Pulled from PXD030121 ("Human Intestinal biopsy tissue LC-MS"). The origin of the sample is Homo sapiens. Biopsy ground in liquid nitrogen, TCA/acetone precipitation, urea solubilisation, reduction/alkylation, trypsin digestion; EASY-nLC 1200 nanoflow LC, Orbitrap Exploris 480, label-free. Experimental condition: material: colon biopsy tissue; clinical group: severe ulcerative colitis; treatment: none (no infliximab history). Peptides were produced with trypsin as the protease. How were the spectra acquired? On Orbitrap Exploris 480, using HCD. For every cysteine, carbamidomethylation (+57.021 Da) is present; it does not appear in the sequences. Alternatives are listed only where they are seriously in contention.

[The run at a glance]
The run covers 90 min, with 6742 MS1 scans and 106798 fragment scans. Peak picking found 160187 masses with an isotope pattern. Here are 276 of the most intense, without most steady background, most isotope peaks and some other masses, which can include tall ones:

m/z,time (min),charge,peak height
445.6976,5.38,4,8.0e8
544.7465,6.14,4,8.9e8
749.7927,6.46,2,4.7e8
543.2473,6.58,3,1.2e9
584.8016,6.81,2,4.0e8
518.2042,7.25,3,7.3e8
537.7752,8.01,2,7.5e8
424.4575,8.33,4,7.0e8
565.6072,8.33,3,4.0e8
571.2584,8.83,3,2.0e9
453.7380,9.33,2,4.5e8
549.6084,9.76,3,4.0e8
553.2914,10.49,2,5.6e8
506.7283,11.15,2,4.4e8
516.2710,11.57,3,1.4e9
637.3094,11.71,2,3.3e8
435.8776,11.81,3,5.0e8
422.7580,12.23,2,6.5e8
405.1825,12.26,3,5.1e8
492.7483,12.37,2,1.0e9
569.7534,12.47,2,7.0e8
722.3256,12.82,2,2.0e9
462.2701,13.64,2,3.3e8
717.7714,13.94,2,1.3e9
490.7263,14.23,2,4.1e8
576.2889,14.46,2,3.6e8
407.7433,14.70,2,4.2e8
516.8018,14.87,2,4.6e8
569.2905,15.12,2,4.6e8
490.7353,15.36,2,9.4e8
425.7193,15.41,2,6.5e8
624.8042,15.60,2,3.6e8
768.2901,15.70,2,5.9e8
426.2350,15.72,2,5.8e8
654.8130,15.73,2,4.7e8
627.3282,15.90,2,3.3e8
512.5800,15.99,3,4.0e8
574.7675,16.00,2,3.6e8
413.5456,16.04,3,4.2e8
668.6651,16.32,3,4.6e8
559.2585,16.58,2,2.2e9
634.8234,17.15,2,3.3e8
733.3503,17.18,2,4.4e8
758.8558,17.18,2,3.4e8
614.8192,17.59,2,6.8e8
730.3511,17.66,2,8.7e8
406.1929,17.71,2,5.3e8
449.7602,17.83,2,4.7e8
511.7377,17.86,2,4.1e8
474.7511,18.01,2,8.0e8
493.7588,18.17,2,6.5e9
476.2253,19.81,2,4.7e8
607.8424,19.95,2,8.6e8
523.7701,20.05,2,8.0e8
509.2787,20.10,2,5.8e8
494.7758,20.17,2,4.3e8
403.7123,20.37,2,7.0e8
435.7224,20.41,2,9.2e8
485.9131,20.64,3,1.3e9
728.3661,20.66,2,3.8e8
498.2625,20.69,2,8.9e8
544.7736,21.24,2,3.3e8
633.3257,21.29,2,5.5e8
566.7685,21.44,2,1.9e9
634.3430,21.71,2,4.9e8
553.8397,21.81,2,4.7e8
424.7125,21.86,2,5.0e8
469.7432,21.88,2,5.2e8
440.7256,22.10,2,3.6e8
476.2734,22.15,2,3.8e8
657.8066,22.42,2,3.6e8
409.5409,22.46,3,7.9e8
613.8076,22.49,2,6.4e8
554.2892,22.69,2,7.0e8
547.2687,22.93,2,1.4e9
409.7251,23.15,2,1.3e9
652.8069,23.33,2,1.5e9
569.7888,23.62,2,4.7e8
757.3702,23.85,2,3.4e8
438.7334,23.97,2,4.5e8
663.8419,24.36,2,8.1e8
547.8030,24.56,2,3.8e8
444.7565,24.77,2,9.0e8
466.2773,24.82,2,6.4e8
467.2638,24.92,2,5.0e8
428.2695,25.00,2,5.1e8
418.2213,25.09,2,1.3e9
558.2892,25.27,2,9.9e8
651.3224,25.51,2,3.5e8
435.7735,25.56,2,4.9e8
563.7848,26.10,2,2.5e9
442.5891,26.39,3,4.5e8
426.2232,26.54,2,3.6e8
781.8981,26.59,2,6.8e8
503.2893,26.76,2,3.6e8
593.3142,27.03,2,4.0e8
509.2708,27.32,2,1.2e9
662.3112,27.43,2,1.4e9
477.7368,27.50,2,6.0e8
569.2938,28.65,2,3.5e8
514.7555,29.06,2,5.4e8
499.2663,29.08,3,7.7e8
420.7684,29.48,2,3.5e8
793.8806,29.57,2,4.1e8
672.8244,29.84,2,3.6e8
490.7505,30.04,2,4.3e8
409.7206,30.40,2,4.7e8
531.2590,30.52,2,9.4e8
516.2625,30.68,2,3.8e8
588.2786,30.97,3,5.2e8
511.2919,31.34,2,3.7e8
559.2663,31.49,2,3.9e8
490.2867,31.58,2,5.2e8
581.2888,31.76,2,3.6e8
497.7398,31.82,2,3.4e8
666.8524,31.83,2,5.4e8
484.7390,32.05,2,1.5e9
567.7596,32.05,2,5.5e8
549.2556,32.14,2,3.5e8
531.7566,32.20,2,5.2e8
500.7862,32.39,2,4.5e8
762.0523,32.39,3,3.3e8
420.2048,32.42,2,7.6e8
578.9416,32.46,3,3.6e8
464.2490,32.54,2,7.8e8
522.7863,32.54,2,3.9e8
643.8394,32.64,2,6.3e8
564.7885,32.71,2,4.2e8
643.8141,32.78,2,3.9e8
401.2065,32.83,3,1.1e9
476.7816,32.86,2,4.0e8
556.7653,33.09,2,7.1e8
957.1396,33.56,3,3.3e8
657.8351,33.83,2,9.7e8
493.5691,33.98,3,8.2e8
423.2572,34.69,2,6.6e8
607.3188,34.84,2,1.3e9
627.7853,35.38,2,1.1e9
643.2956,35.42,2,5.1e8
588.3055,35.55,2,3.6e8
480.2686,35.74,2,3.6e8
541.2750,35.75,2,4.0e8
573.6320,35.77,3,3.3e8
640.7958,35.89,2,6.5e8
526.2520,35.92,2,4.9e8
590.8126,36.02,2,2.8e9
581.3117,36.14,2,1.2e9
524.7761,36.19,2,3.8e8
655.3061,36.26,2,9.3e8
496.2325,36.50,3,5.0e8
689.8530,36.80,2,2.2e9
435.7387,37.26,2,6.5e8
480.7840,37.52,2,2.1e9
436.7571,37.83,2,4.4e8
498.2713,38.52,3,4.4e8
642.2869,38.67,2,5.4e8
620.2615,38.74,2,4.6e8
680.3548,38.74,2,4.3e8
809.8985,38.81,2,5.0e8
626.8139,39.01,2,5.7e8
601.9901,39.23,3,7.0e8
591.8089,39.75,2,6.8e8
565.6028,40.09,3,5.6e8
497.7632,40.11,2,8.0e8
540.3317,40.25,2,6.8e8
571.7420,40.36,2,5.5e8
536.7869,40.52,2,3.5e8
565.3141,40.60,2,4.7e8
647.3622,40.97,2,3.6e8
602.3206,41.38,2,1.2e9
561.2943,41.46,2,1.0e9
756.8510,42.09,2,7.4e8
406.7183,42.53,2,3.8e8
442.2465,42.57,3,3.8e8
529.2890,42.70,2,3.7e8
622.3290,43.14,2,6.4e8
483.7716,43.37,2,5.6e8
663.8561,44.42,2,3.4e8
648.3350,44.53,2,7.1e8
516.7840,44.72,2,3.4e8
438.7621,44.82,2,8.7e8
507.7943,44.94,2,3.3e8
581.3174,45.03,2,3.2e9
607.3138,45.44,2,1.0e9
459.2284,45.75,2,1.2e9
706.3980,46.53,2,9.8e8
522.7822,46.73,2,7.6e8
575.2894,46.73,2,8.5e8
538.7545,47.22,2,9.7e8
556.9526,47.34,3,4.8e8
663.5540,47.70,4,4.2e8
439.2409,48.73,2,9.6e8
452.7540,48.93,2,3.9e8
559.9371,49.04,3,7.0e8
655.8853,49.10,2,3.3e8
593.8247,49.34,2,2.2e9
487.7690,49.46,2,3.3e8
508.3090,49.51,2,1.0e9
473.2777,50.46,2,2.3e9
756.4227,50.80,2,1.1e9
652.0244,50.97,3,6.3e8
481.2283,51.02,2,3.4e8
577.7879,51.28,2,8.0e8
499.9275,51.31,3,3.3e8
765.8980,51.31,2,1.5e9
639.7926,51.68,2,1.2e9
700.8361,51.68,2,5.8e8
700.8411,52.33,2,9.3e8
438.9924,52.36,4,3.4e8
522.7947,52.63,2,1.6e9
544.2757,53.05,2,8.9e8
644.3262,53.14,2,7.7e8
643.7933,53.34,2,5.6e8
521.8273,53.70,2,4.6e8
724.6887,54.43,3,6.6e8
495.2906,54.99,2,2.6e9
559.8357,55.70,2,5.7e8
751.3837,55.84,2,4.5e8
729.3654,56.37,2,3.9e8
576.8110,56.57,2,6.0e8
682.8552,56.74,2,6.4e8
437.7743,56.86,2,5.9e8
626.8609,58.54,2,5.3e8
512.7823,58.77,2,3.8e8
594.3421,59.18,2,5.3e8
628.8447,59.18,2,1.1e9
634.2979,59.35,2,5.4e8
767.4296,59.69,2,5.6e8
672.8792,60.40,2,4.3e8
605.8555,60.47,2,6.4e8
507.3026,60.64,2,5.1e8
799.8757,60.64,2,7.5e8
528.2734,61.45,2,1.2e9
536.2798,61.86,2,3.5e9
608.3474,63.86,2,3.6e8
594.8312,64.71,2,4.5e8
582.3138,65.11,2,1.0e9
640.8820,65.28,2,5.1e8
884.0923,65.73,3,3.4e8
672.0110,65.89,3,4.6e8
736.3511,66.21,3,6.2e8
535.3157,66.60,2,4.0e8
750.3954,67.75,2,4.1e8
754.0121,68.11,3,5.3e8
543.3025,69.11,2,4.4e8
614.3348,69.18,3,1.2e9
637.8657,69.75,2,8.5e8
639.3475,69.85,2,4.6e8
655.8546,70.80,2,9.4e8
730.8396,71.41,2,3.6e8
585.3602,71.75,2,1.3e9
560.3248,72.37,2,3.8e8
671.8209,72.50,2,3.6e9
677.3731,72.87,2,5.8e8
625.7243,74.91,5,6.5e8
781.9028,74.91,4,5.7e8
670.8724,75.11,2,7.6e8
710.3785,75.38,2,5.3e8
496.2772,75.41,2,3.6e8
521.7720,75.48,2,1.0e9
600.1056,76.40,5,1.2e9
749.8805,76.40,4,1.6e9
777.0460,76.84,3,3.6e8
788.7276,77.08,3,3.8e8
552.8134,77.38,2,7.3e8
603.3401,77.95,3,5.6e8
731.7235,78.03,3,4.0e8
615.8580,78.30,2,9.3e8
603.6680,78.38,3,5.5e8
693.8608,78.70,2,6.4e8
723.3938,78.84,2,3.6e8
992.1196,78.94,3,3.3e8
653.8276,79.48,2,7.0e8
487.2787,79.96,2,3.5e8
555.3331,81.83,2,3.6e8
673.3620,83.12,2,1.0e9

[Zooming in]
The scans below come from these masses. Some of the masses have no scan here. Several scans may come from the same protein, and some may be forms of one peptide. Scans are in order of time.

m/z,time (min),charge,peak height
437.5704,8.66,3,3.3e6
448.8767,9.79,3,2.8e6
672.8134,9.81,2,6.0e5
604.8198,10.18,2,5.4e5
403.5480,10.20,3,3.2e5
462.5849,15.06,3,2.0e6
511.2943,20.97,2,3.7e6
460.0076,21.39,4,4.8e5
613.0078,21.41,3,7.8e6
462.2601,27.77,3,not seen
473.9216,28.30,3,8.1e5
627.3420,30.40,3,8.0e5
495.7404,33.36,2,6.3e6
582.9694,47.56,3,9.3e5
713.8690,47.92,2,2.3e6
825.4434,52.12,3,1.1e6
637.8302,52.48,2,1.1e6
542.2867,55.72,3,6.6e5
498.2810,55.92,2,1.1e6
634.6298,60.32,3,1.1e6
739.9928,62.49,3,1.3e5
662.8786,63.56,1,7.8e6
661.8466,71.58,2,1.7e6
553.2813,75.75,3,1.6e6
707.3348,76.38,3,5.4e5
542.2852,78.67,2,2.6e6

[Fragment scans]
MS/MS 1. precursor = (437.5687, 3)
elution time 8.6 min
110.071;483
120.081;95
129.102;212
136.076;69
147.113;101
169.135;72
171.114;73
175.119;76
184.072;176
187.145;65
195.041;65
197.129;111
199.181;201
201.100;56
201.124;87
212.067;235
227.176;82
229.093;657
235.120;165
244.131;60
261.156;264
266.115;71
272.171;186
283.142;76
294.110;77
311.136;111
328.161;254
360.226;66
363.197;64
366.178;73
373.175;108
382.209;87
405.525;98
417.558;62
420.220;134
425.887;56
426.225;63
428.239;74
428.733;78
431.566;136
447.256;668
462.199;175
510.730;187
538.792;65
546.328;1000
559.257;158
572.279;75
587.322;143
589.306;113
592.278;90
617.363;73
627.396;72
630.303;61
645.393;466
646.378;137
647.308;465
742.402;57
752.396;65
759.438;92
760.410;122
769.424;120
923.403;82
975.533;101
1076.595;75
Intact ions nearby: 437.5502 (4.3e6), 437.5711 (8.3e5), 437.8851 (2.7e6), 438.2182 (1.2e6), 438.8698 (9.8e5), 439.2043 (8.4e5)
Peak assignments: [(147.113, "y1"), (261.156, "y2"), (627.396, "y5"), (975.533, "y9"), (1076.595, "y10"), (538.792, "y10++"), (587.322, "y11++"), (235.120, "b2"), (129.102, "y1-H2O"), (244.131, "y2-NH3"), (431.566, "precursor-H2O+++"), (110.071, "imm(H)"), (120.081, "imm(F)")]
Candidates:
1. HPTGGSFIRPNK: high, 99%
Probably co-isolated: NNVVSVNK, 2+, precursor 437.24. Ions: b2 229.093, b3 328.161, y3 360.226, y4 447.256, y5 546.328, y6 645.393, y7 759.438

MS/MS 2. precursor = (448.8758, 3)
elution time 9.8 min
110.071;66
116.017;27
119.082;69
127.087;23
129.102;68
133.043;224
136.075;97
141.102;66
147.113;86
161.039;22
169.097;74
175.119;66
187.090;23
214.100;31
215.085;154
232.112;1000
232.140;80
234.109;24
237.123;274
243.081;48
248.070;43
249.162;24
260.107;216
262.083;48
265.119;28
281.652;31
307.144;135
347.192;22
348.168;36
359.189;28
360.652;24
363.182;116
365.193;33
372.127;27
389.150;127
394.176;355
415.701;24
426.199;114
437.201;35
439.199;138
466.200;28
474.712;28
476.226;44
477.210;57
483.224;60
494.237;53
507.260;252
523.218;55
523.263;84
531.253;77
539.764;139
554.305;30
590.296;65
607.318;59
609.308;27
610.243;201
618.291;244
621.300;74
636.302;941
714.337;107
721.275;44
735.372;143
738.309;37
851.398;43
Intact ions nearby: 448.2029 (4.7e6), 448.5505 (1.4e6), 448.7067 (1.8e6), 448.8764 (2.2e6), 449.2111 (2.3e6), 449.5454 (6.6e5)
Peak assignments: [(175.119, "y1"), (232.140, "y2"), (363.182, "y3"), (523.218, "y4"), (610.243, "y5"), (738.309, "y6"), (851.398, "y7"), (426.199, "y7++"), (365.193, "b3"), (494.237, "b4"), (607.318, "b5"), (735.372, "b6"), (721.275, "y6-NH3"), (360.652, "y6-H2O++"), (348.168, "b3-NH3"), (476.226, "b4-H2O"), (477.210, "b4-NH3"), (590.296, "b5-NH3"), (359.189, "b6-H2O++"), (110.071, "imm(H)"), (133.043, "imm(C(cam))")]
Candidates:
1. QVHEIQSCMGR: high, 99%
Probably co-isolated: CVEISCK, 2+, precursor 448.20. Ions: y1 147.113, b2 260.107, y2 307.144, b3 389.150, y3 394.176, y4 507.260, y5 636.302

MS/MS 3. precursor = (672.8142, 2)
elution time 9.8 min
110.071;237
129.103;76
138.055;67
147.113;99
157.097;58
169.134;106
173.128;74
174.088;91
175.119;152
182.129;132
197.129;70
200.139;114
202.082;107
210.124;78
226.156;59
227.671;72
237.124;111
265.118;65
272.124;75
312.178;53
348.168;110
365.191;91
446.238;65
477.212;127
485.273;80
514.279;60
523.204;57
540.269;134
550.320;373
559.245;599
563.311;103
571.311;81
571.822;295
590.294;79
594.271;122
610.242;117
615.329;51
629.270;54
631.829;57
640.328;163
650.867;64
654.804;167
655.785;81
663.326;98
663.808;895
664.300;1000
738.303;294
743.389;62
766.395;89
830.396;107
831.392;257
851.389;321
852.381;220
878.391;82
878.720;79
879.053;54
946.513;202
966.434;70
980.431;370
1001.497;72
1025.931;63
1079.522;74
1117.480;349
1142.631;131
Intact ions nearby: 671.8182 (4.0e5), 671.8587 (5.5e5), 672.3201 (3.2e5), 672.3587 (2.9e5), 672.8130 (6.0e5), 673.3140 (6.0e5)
The same neutral mass as scan 2, in a different charge state and at about the same time. Shared peaks include that scan's b3, y1, y5, y6 and y7.
Peak assignments: [(175.119, "y1"), (523.204, "y4"), (610.242, "y5"), (738.303, "y6"), (851.389, "y7"), (980.431, "y8"), (1117.480, "y9"), (559.245, "y9++"), (365.191, "b3"), (210.124, "b2-H2O"), (348.168, "b3-NH3"), (477.212, "b4-NH3"), (590.294, "b5-NH3"), (200.139, "a2"), (663.808, "precursor-H2O++"), (664.300, "precursor-NH3++"), (110.071, "imm(H)")]
Candidates:
1. QVHEIQSCMGR: high, 99%

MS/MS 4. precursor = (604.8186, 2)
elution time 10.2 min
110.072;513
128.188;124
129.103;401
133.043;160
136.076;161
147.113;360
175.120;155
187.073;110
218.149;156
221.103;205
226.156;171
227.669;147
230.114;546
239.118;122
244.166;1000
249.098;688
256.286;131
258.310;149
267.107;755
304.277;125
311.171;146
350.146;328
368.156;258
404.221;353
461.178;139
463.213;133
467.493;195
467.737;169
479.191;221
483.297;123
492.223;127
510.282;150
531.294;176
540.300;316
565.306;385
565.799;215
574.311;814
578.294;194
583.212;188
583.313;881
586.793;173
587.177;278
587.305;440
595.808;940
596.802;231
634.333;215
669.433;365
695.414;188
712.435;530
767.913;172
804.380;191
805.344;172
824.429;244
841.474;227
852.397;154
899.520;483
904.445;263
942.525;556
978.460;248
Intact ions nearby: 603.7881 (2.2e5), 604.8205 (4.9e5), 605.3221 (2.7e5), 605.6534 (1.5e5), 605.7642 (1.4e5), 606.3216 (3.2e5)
Peak assignments: [(147.113, "y1"), (244.166, "y2"), (712.435, "y6"), (841.474, "y7"), (942.525, "y8"), (540.300, "y9++"), (267.107, "b2"), (368.156, "b3"), (852.397, "b7"), (129.103, "y1-H2O"), (226.156, "y2-H2O"), (695.414, "y6-NH3"), (531.294, "y9-H2O++"), (249.098, "b2-H2O"), (350.146, "b3-H2O"), (479.191, "b4-H2O"), (239.118, "a2"), (595.808, "precursor-H2O++"), (110.072, "imm(H)")]
Candidates:
1. EHTEPK[Carbamyl]SLPK: fairly high, 90%

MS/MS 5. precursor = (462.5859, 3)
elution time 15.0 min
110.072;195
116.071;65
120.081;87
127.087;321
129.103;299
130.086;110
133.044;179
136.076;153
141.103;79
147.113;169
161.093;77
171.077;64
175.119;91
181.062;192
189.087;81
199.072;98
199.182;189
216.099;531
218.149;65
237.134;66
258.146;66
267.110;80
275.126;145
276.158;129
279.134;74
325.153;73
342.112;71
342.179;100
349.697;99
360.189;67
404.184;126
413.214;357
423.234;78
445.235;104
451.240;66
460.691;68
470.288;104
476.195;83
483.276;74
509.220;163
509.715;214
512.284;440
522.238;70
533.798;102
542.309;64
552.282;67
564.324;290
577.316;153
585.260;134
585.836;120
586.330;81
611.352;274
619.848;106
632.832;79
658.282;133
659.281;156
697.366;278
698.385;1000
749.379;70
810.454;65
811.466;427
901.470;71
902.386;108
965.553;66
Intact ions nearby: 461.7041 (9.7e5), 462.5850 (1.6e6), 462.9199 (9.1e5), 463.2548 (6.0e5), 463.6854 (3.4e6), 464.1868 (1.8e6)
Peak assignments: [(147.113, "y1"), (276.158, "y2"), (413.214, "y3"), (512.284, "y4"), (611.352, "y5"), (698.385, "y6"), (349.697, "y6++"), (811.466, "y7"), (542.309, "y9++"), (585.836, "y10++"), (216.099, "b2"), (404.184, "b4"), (129.103, "y1-H2O"), (130.086, "y1-NH3"), (258.146, "y2-H2O"), (965.553, "y8-NH3"), (483.276, "y8-NH3++"), (533.798, "y9-NH3++"), (577.316, "y10-NH3++"), (199.072, "b2-NH3"), (279.134, "b5-H2O++"), (161.093, "internal-ST-CO"), (171.077, "internal-ST-H2O"), (189.087, "internal-ST"), (237.134, "internal-VH"), (267.110, "internal-HE"), (342.179, "internal-STK[Carbamyl]-H2O"), (360.189, "internal-STK[Carbamyl]"), (423.234, "internal-SVVH"), (110.072, "imm(H)")]
Candidates:
1. SQSTK[Carbamyl]LSVVHEK: medium, 80%

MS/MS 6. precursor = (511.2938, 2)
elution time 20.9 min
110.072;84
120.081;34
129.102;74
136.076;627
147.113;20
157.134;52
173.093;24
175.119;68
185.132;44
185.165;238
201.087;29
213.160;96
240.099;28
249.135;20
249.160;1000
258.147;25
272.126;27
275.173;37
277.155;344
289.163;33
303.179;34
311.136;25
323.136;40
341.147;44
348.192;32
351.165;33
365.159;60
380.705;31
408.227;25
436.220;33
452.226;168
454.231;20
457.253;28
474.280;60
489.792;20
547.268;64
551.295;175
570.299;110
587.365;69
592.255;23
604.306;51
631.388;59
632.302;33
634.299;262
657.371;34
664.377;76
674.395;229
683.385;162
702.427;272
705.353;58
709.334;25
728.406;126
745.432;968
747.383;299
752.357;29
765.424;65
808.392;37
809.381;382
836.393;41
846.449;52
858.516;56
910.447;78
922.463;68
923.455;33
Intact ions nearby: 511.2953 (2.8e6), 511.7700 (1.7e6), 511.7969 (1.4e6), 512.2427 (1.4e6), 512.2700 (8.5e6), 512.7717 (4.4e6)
Peak assignments: [(175.119, "y1"), (303.179, "y2"), (474.280, "y3"), (587.365, "y4"), (674.395, "y5"), (745.432, "y6"), (858.516, "y7"), (277.155, "b2"), (348.192, "b3"), (457.253, "y3-NH3"), (657.371, "y5-NH3"), (728.406, "y6-NH3"), (249.160, "a2"), (136.076, "imm(Y)")]
Candidates:
1. YIASLK[Carbamyl]QR: fairly high, 90%

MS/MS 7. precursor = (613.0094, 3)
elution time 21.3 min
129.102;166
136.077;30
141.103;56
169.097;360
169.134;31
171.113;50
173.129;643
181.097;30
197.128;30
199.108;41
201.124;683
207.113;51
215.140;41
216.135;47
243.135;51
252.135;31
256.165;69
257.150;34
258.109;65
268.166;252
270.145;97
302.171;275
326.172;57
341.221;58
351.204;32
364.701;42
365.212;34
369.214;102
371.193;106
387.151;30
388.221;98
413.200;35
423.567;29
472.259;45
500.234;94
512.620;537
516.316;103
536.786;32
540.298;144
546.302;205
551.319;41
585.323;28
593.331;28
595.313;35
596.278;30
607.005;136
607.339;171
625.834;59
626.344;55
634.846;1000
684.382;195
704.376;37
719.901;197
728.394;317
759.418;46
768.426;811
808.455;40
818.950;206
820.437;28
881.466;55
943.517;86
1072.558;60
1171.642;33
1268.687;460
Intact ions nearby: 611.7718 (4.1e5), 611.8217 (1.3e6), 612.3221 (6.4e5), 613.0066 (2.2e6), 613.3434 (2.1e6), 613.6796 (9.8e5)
Peak assignments: [(388.221, "y4"), (516.316, "y5"), (728.394, "y7"), (364.701, "y7++"), (943.517, "y9"), (1072.558, "y10"), (536.786, "y10++"), (1171.642, "y11"), (1268.687, "y12"), (634.846, "y12++"), (684.382, "y13++"), (719.901, "y14++"), (768.426, "y15++"), (512.620, "y15+++"), (818.950, "y16++"), (546.302, "y16+++"), (201.124, "b2"), (302.171, "b3"), (129.102, "y1-H2O"), (371.193, "y4-NH3"), (759.418, "y15-H2O++"), (551.319, "b6-H2O"), (173.129, "a2"), (607.005, "precursor-H2O+++"), (141.103, "internal-PA-CO"), (169.097, "internal-PA"), (169.134, "internal-VP-CO"), (171.113, "internal-AV"), (181.097, "internal-TP-H2O"), (197.128, "internal-VP"), (199.108, "internal-TP"), (215.140, "internal-LT"), (216.135, "internal-SK"), (252.135, "internal-TPA-H2O"), (268.166, "internal-PAV"), (270.145, "internal-TPA"), (326.172, "internal-PVE"), (369.214, "internal-TPAV"), (413.200, "internal-PVES"), (593.331, "internal-PAVPVE"), (607.339, "precursor-H2O+++ isotope")]
Candidates:
1. SLTPAVPVESKPDKPSGK: high, 99%

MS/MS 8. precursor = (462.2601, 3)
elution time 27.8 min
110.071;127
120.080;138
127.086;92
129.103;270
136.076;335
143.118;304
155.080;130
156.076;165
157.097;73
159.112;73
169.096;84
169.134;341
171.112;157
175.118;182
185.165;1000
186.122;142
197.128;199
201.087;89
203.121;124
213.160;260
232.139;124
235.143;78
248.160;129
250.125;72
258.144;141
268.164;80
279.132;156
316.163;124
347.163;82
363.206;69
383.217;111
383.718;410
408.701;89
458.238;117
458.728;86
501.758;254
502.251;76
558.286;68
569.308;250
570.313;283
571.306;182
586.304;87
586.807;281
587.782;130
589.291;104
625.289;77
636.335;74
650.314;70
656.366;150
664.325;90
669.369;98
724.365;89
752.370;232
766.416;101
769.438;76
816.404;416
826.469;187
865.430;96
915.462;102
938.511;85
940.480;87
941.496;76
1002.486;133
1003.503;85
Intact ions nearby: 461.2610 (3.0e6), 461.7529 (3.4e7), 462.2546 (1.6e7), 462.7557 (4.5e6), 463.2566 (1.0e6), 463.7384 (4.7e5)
Peak assignments: [(248.160, "y2"), (316.163, "y5++"), (816.404, "y7"), (408.701, "y7++"), (915.462, "y8"), (458.238, "y8++"), (1002.486, "y9"), (501.758, "y9++"), (586.807, "y11++"), (636.335, "y12++"), (213.160, "b2"), (569.308, "b11++"), (129.103, "y1-H2O"), (185.165, "a2"), (258.144, "internal-GLS"), (110.071, "imm(H)")]
Candidates:
1. LVGLSVGQM[Oxidation]HVTK: high, 99%

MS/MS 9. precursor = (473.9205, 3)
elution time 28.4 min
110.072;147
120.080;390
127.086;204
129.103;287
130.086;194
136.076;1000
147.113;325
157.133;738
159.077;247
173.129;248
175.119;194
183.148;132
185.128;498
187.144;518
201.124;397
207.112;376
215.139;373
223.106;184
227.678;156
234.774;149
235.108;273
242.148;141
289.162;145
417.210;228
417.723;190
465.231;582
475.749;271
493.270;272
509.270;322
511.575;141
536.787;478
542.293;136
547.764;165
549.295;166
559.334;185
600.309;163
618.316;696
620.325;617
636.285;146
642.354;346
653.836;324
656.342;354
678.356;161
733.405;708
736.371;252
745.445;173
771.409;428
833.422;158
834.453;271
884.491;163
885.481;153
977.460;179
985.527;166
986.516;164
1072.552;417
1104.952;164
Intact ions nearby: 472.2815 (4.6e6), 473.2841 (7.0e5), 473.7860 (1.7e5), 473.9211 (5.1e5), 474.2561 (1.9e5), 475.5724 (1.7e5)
Peak assignments: [(147.113, "y1"), (642.354, "y6"), (771.409, "y7"), (884.491, "y8"), (985.527, "y9"), (493.270, "y9++"), (1072.552, "y10"), (536.787, "y10++"), (618.316, "y11++"), (653.836, "y12++"), (185.128, "b2"), (129.103, "y1-H2O"), (130.086, "y1-NH3"), (417.210, "b4-H2O"), (157.133, "a2"), (110.072, "imm(H)"), (136.076, "imm(Y)")]
Candidates:
1. LAYSTLEHGTSLK: high, 99%

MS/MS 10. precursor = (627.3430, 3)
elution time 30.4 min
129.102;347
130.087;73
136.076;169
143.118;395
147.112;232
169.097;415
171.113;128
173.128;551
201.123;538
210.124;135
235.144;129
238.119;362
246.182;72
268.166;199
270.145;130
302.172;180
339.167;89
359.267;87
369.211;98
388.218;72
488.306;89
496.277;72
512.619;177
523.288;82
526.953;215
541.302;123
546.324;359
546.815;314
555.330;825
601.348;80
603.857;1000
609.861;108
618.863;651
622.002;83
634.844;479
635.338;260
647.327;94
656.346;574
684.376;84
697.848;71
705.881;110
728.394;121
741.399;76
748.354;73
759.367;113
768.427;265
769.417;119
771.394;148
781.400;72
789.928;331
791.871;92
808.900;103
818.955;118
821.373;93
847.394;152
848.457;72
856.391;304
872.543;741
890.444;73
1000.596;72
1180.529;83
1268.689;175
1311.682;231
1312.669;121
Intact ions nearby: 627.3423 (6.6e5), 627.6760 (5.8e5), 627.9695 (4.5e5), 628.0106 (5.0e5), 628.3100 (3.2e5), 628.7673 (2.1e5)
Peak assignments: [(147.112, "y1"), (388.218, "y4"), (771.394, "y7"), (1311.682, "y12"), (656.346, "y12++"), (705.881, "y13++"), (741.399, "y14++"), (789.928, "y15++"), (526.953, "y15+++"), (201.123, "b2"), (302.172, "b3"), (129.102, "y1-H2O"), (130.087, "y1-NH3"), (541.302, "y5-H2O"), (173.128, "a2"), (268.166, "internal-PAV"), (270.145, "internal-TPA"), (369.211, "internal-TPAV")]
Candidates:
1. SLTPAVPVESKPDK[Carbamyl]PSGK: very low, 20%
2. SLTPAVPVESK[Carbamyl]PDKPSGK: very low, 20%
These differ only in where the modification sits.

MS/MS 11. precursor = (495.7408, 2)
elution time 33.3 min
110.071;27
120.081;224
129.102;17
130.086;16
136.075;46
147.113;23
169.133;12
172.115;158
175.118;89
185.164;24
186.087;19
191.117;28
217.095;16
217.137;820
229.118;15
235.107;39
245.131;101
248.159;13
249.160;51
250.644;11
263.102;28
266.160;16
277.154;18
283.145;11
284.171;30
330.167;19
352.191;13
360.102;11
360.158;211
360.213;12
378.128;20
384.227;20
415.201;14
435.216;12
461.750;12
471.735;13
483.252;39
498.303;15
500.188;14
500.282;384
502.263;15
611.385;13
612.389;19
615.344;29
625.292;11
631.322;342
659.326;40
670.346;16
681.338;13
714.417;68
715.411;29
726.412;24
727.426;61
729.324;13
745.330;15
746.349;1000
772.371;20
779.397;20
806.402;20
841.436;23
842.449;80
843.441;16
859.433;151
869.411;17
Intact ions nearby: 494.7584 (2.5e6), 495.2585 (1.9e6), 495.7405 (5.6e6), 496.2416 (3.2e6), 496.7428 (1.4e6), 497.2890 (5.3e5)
Peak assignments: [(175.118, "y1"), (500.282, "y4"), (250.644, "y4++"), (631.322, "y5"), (746.349, "y6"), (859.433, "y7"), (245.131, "b2"), (360.158, "b3"), (483.252, "y4-NH3"), (729.324, "y6-NH3"), (217.137, "a2"), (229.118, "internal-ID")]
Candidates:
1. MIDMPVER: high, 99%

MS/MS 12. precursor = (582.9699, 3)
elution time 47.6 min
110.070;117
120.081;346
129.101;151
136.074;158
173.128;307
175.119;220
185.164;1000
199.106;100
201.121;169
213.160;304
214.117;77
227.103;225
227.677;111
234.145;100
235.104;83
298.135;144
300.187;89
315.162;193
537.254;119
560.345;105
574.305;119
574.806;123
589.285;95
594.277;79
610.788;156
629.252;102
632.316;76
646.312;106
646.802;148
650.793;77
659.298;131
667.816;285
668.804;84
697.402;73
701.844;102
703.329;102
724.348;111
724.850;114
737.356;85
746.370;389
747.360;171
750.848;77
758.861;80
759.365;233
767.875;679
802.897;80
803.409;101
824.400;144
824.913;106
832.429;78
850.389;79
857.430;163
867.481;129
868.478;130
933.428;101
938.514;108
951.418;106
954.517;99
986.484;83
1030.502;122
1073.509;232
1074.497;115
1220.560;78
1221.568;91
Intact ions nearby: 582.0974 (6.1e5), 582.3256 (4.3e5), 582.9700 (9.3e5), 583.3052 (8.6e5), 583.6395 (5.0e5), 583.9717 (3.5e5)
Peak assignments: [(175.119, "y1"), (560.345, "y4"), (697.402, "y5"), (857.430, "y6"), (986.484, "y7"), (1073.509, "y8"), (537.254, "y8++"), (1220.560, "y9"), (610.788, "y9++"), (667.816, "y10++"), (724.348, "y11++"), (767.875, "y12++"), (824.400, "y13++"), (213.160, "b2"), (300.187, "b3"), (594.277, "b10++"), (659.298, "y10-NH3++"), (758.861, "y12-H2O++"), (759.365, "y12-NH3++"), (185.164, "a2"), (173.128, "internal-LS-CO"), (201.121, "internal-LS"), (235.104, "internal-FS"), (315.162, "internal-SLN"), (110.070, "imm(H)"), (120.081, "imm(F)"), (724.850, "y11++ isotope"), (1221.568, "y9 isotope")]
Candidates:
1. VLSLNFSECHTK[Carbamyl]IR: fairly high, 85%

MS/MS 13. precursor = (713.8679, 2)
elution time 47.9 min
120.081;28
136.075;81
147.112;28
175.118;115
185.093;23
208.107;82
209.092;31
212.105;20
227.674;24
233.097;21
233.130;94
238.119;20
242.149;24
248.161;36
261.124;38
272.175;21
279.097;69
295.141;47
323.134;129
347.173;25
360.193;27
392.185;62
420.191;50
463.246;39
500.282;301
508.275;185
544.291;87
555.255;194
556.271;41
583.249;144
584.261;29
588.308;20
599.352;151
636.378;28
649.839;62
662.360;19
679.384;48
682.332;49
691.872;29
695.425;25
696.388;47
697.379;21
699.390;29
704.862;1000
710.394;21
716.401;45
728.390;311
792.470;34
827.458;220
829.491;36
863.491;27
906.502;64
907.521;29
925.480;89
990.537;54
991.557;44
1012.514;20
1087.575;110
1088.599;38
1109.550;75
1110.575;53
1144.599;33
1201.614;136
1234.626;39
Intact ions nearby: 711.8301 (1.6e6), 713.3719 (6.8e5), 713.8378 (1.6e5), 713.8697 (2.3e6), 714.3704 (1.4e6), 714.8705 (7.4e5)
Peak assignments: [(175.118, "y1"), (500.282, "y4"), (599.352, "y5"), (728.390, "y6"), (827.458, "y7"), (1087.575, "y9"), (544.291, "y9++"), (1144.599, "y10"), (1201.614, "y11"), (649.839, "y12++"), (208.107, "b2-H2O"), (209.092, "b2-NH3"), (323.134, "b4-NH3"), (420.191, "b5-NH3"), (583.249, "b6-NH3"), (704.862, "precursor-H2O++"), (233.130, "internal-PY-CO"), (261.124, "internal-PY"), (360.193, "internal-PYV"), (136.075, "imm(Y)")]
Candidates:
1. QPGGPYVEVPLDR: high, 99%

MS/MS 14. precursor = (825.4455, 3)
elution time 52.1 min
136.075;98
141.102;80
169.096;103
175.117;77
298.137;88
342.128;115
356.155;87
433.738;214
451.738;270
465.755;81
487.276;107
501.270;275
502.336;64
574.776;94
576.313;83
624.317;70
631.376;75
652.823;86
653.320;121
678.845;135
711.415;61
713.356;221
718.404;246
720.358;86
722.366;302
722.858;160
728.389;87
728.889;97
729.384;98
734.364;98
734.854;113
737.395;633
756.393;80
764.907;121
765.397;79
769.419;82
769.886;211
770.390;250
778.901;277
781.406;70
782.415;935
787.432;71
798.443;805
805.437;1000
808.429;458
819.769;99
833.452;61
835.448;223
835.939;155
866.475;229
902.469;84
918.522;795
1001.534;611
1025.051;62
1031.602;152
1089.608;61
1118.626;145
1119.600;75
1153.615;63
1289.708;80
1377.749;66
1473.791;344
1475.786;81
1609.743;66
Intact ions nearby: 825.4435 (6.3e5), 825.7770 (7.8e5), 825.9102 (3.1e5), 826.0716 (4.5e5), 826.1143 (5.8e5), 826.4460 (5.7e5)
Peak assignments: [(175.117, "y1"), (502.336, "y4"), (631.376, "y5"), (718.404, "y6"), (805.437, "y7"), (918.522, "y8"), (1031.602, "y9"), (1118.626, "y10"), (1289.708, "y12"), (1473.791, "y14"), (737.395, "y14++"), (1025.051, "y19++"), (1153.615, "y21++"), (169.096, "b2"), (298.137, "b3"), (902.469, "b8"), (451.738, "b8++"), (1001.534, "b9"), (501.270, "b9++"), (678.845, "b13++"), (722.366, "b14++"), (778.901, "b15++"), (835.448, "b16++"), (787.432, "y7-H2O"), (728.389, "y14-H2O++"), (728.889, "y14-NH3++"), (756.393, "b7-NH3"), (713.356, "b14-H2O++"), (769.886, "b15-H2O++"), (770.390, "b15-NH3++"), (141.102, "a2"), (819.769, "precursor-NH3+++"), (356.155, "internal-PSGN"), (576.313, "internal-PLHEV"), (729.384, "y14-NH3++ isotope")]
Candidates:
1. APEKPLHEVPSGNSLLSSETILR: high, 99%

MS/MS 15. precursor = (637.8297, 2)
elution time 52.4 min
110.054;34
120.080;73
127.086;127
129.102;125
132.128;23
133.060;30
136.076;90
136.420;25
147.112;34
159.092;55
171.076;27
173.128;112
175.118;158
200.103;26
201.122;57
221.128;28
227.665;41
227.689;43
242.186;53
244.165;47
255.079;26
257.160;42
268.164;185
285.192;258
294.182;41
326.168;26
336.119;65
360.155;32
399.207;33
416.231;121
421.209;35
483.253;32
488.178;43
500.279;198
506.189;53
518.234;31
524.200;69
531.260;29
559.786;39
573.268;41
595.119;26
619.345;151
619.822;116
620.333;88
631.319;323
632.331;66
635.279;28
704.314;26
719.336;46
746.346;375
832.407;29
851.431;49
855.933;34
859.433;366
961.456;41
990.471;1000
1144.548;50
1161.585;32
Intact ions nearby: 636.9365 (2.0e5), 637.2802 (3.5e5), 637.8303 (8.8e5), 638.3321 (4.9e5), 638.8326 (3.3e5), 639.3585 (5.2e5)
Against scan 11, this peptide measures about 284.18 Da heavier. Recurring here: that scan's y1, y4, y5, y6 and y7.
Peak assignments: [(175.118, "y1"), (500.279, "y4"), (631.319, "y5"), (746.346, "y6"), (859.433, "y7"), (990.471, "y8"), (1161.585, "y9"), (285.192, "b2"), (416.231, "b3"), (483.253, "y4-NH3"), (421.209, "y7-H2O++"), (1144.548, "y9-NH3"), (268.164, "b2-NH3"), (399.207, "b3-NH3"), (326.168, "internal-PVE"), (360.155, "internal-MID"), (531.260, "internal-K[Carbamyl]MID")]
Candidates:
1. IK[Carbamyl]MIDMPVER: fairly high, 85%
2. [Carbamyl]-IKMIDMPVER: very low, 5%
These differ only in where the modification sits.

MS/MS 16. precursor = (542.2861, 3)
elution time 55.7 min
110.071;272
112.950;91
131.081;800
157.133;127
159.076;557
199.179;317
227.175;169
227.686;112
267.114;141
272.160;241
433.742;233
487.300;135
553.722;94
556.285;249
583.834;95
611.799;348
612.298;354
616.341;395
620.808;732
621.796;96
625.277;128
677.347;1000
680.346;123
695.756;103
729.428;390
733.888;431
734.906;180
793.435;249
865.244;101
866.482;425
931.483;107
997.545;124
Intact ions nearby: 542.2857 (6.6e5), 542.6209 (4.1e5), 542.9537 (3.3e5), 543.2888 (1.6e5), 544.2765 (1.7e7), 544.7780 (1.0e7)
Peak assignments: [(487.300, "y4"), (616.341, "y5"), (729.428, "y6"), (866.482, "y7"), (433.742, "y7++"), (556.285, "y9++"), (620.808, "y10++"), (677.347, "y11++"), (733.888, "y12++"), (159.076, "b2"), (272.160, "b3"), (611.799, "y10-H2O++"), (612.298, "y10-NH3++"), (131.081, "a2"), (199.179, "internal-LL-CO"), (227.175, "internal-LL"), (110.071, "imm(H)")]
Candidates:
1. SALLENMHIEQLAR: high, 99%

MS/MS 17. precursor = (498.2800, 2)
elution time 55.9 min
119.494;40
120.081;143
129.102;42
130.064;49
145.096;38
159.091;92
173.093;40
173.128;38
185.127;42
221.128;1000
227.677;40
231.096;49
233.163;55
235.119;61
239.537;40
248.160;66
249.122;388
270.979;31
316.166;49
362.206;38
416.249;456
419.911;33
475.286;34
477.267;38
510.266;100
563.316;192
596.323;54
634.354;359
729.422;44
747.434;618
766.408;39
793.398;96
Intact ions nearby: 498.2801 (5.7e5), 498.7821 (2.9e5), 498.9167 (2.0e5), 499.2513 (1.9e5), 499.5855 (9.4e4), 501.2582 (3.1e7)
Peak assignments: [(248.160, "y2"), (416.249, "y4"), (563.316, "y5"), (634.354, "y6"), (747.434, "y7"), (249.122, "b2"), (362.206, "b3"), (129.102, "y1-H2O"), (729.422, "y7-H2O"), (221.128, "a2"), (145.096, "internal-AT-CO"), (173.093, "internal-AT"), (185.127, "internal-LA"), (316.166, "internal-AFP"), (120.081, "imm(F)")]
Candidates:
1. TFLAFPATK: high, 99%

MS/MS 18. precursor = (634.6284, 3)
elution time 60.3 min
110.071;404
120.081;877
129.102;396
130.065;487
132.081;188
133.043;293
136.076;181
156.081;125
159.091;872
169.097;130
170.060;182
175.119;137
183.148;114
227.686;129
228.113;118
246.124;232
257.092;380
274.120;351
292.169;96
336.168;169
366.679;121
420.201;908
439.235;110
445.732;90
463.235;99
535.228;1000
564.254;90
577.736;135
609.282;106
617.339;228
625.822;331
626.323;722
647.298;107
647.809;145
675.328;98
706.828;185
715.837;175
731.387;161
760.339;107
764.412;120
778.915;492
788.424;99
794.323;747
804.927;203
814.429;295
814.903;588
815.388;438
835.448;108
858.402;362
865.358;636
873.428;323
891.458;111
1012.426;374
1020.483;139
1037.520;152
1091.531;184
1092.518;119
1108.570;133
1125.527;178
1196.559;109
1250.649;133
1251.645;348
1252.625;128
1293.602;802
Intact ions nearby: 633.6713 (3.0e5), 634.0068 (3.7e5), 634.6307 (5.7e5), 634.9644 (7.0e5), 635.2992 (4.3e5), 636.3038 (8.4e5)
Peak assignments: [(175.119, "y1"), (420.201, "y4"), (535.228, "y5"), (794.323, "y7"), (865.358, "y8"), (1012.426, "y9"), (1125.527, "y10"), (1196.559, "y11"), (1293.602, "y12"), (647.298, "y12++"), (715.837, "y13++"), (814.903, "y15++"), (858.402, "y16++"), (274.120, "b2"), (609.282, "b5"), (445.732, "b8++"), (1037.520, "b9"), (1108.570, "b10"), (706.828, "y13-H2O++"), (675.328, "b12-H2O++"), (246.124, "a2"), (169.097, "internal-PA"), (336.168, "internal-PTH"), (617.339, "internal-PTHPAL"), (110.071, "imm(H)"), (120.081, "imm(F)"), (133.043, "imm(C(cam))"), (159.091, "imm(W)")]
Candidates:
1. WSPTHPALFACVDGMGR: high, 99%

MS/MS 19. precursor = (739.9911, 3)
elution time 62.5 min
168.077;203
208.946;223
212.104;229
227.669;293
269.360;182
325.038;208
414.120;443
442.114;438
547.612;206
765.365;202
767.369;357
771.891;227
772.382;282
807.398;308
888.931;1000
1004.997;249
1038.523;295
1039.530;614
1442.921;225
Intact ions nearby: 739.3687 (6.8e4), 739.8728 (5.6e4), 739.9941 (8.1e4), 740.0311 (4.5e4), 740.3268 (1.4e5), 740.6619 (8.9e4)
Peak assignments: -
Candidates: unidentified

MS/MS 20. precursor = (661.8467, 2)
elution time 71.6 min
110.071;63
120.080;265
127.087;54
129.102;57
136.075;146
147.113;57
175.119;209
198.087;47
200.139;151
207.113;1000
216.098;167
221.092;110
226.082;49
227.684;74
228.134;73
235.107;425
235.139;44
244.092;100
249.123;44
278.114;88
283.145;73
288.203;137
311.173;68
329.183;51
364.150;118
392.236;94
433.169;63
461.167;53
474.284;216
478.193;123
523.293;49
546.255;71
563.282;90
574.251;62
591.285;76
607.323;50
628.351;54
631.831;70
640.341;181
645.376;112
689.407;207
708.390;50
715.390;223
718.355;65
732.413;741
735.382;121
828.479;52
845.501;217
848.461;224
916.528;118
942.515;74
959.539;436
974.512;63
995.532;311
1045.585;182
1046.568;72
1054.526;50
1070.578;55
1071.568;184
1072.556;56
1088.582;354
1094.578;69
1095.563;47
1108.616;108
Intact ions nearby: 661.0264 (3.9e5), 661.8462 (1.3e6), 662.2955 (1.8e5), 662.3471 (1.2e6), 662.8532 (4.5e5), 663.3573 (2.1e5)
Peak assignments: [(175.119, "y1"), (288.203, "y2"), (474.284, "y3"), (645.376, "y4"), (732.413, "y5"), (845.501, "y6"), (959.539, "y7"), (1088.582, "y8"), (235.107, "b2"), (364.150, "b3"), (478.193, "b4"), (628.351, "y4-NH3"), (715.390, "y5-NH3"), (828.479, "y6-NH3"), (942.515, "y7-NH3"), (1070.578, "y8-H2O"), (1071.568, "y8-NH3"), (461.167, "b4-NH3"), (574.251, "b5-NH3"), (207.113, "a2"), (200.139, "internal-NI-CO"), (216.098, "internal-EN-CO"), (226.082, "internal-EN-H2O"), (228.134, "internal-NI"), (244.092, "internal-EN"), (120.080, "imm(F)")]
Candidates:
1. SFENISK[Carbamyl]WLR: fairly high, 90%

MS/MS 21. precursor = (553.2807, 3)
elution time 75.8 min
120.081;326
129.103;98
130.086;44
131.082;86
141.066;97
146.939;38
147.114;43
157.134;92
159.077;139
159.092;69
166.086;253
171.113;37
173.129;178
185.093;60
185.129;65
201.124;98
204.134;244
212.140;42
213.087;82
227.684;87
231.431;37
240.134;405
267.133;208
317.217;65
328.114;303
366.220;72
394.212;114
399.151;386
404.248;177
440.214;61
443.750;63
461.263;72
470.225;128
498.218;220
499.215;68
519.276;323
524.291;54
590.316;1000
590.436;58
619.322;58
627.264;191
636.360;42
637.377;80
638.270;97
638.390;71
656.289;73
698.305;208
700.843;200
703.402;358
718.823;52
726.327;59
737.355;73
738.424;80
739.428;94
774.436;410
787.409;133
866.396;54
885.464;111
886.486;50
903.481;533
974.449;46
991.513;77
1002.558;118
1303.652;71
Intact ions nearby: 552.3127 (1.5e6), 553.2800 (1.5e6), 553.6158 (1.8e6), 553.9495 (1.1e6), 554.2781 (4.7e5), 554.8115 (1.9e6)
Peak assignments: [(147.114, "y1"), (204.134, "y2"), (317.217, "y3"), (404.248, "y4"), (519.276, "y5"), (590.316, "y6"), (703.402, "y7"), (774.436, "y8"), (903.481, "y9"), (1002.558, "y10"), (1303.652, "y13"), (700.843, "y14++"), (159.077, "b2"), (470.225, "b5"), (656.289, "b7"), (129.103, "y1-H2O"), (130.086, "y1-NH3"), (885.464, "y9-H2O"), (141.066, "b2-H2O"), (240.134, "b3-H2O"), (638.270, "b7-H2O"), (737.355, "b8-H2O"), (866.396, "b9-H2O"), (131.082, "a2"), (157.134, "internal-AL-CO"), (171.113, "internal-AV"), (173.129, "internal-TV-CO"), (185.093, "internal-PD-CO"), (185.129, "internal-AL"), (201.124, "internal-TV"), (213.087, "internal-PD"), (328.114, "internal-PDD"), (399.151, "internal-PDDA"), (498.218, "internal-PDDAV"), (627.264, "internal-PDDAVE")]
Candidates:
1. GTVPDDAVEALADSLGK: high, 99%

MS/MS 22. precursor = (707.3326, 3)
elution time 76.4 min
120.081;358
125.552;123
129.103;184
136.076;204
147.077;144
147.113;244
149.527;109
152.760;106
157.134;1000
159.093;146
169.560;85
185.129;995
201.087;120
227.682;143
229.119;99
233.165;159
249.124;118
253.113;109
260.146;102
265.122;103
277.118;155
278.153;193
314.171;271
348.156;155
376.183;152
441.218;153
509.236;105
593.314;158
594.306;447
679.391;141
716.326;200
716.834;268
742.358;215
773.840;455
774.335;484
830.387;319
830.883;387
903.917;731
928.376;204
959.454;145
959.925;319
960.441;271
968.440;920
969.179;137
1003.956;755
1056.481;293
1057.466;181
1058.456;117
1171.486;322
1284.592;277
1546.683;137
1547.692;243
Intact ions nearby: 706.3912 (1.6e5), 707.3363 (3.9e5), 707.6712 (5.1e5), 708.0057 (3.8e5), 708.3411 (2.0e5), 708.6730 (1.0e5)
Peak assignments: [(147.113, "y1"), (278.153, "y2"), (441.218, "y3"), (928.376, "y7"), (1056.481, "y8"), (1171.486, "y9"), (1284.592, "y10"), (716.326, "y11++"), (1546.683, "y12"), (773.840, "y12++"), (830.387, "y13++"), (903.917, "y14++"), (968.440, "y15++"), (1003.956, "y16++"), (185.129, "b2"), (314.171, "b3"), (129.103, "y1-H2O"), (277.118, "y4-NH3++"), (959.925, "y15-NH3++"), (157.134, "a2"), (201.087, "internal-AE"), (229.119, "internal-ID"), (348.156, "internal-AEF"), (120.081, "imm(F)"), (136.076, "imm(Y)"), (716.834, "y11++ isotope"), (774.335, "y12++ isotope"), (830.883, "y13++ isotope"), (1547.692, "y12 isotope")]
Candidates:
1. LAEFIDFLDKNDEEYMK: high, 99%

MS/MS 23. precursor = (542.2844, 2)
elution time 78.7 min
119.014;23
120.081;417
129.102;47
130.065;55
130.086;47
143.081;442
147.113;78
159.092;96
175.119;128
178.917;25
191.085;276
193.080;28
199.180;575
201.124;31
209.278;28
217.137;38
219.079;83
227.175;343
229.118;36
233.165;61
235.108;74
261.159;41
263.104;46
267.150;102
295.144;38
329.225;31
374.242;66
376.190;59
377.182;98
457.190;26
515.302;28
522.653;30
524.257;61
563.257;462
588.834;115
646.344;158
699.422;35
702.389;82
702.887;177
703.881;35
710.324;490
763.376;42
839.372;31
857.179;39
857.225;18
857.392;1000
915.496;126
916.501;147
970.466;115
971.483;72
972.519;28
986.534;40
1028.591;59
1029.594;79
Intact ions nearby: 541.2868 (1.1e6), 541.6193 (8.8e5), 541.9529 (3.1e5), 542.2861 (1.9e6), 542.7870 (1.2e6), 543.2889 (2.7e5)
Peak assignments: [(175.119, "y1"), (563.257, "y4"), (710.324, "y5"), (857.392, "y6"), (227.175, "b2"), (374.242, "b3"), (199.180, "a2"), (233.165, "internal-LF-CO"), (261.159, "internal-LF"), (267.150, "internal-FF-CO"), (295.144, "internal-FF"), (120.081, "imm(F)"), (159.092, "imm(W)")]
Candidates:
1. LLFFWSDR: high, 99%

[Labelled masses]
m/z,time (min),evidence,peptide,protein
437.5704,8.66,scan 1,HPTGGSFIRPNK,TBCE
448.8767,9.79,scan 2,QVHEIQSCMGR,GOSR2
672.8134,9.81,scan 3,QVHEIQSCMGR,GOSR2
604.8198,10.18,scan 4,EHTEPK[Carbamyl]SLPK,CAST
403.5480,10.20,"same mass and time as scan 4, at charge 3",EHTEPK[Carbamyl]SLPK,CAST
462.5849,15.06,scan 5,SQSTK[Carbamyl]LSVVHEK (uncertain),"CAST, if the peptide is right"
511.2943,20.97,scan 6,YIASLK[Carbamyl]QR,PSMA7
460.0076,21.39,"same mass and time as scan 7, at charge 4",SLTPAVPVESKPDKPSGK,CAST
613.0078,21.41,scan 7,SLTPAVPVESKPDKPSGK,CAST
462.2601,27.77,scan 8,LVGLSVGQM[Oxidation]HVTK,ADGRG3
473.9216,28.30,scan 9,LAYSTLEHGTSLK,NCOA7
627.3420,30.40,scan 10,SLTPAVPVESKPDK[Carbamyl]PSGK (only a guess),"CAST, if the peptide is right"
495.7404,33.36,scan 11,MIDMPVER,RNPS1
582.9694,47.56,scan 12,VLSLNFSECHTK[Carbamyl]IR,G3BP2
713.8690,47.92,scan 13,QPGGPYVEVPLDR,TMEM30B
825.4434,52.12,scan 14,APEKPLHEVPSGNSLLSSETILR,SH3KBP1
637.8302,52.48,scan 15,IK[Carbamyl]MIDMPVER (site uncertain),RNPS1
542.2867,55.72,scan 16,SALLENMHIEQLAR,NCOA7
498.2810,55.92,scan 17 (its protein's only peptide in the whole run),TFLAFPATK,HBQ1 (or a close relative) (rests on one peptide)
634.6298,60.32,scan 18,WSPTHPALFACVDGMGR,DYNC1I2
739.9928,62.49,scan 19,unassigned,-
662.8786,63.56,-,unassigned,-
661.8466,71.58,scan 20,SFENISK[Carbamyl]WLR,RAB10
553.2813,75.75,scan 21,GTVPDDAVEALADSLGK,CAST
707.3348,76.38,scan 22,LAEFIDFLDKNDEEYMK,FUT11
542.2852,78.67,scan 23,LLFFWSDR,EGLN1 (or a close relative)

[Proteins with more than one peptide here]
- Scans 4, 7 and 21: 3 peptides of Calpastatin (CAST, P20810). These scans cover residues 59-68, 133-150 and 427-443 of its 708 residues. Scans 5 and 10 may belong here too.
- Scans 9 and 16: 2 peptides of Nuclear receptor coactivator 7 (NCOA7, Q8NI08). These scans cover residues 780-793 and 806-818 of its 942 residues.
- Scans 11 and 15: 2 peptides of RNA-binding protein with serine-rich domain 1 (RNPS1, Q15287). These scans cover residues 187-196 of its 305 residues.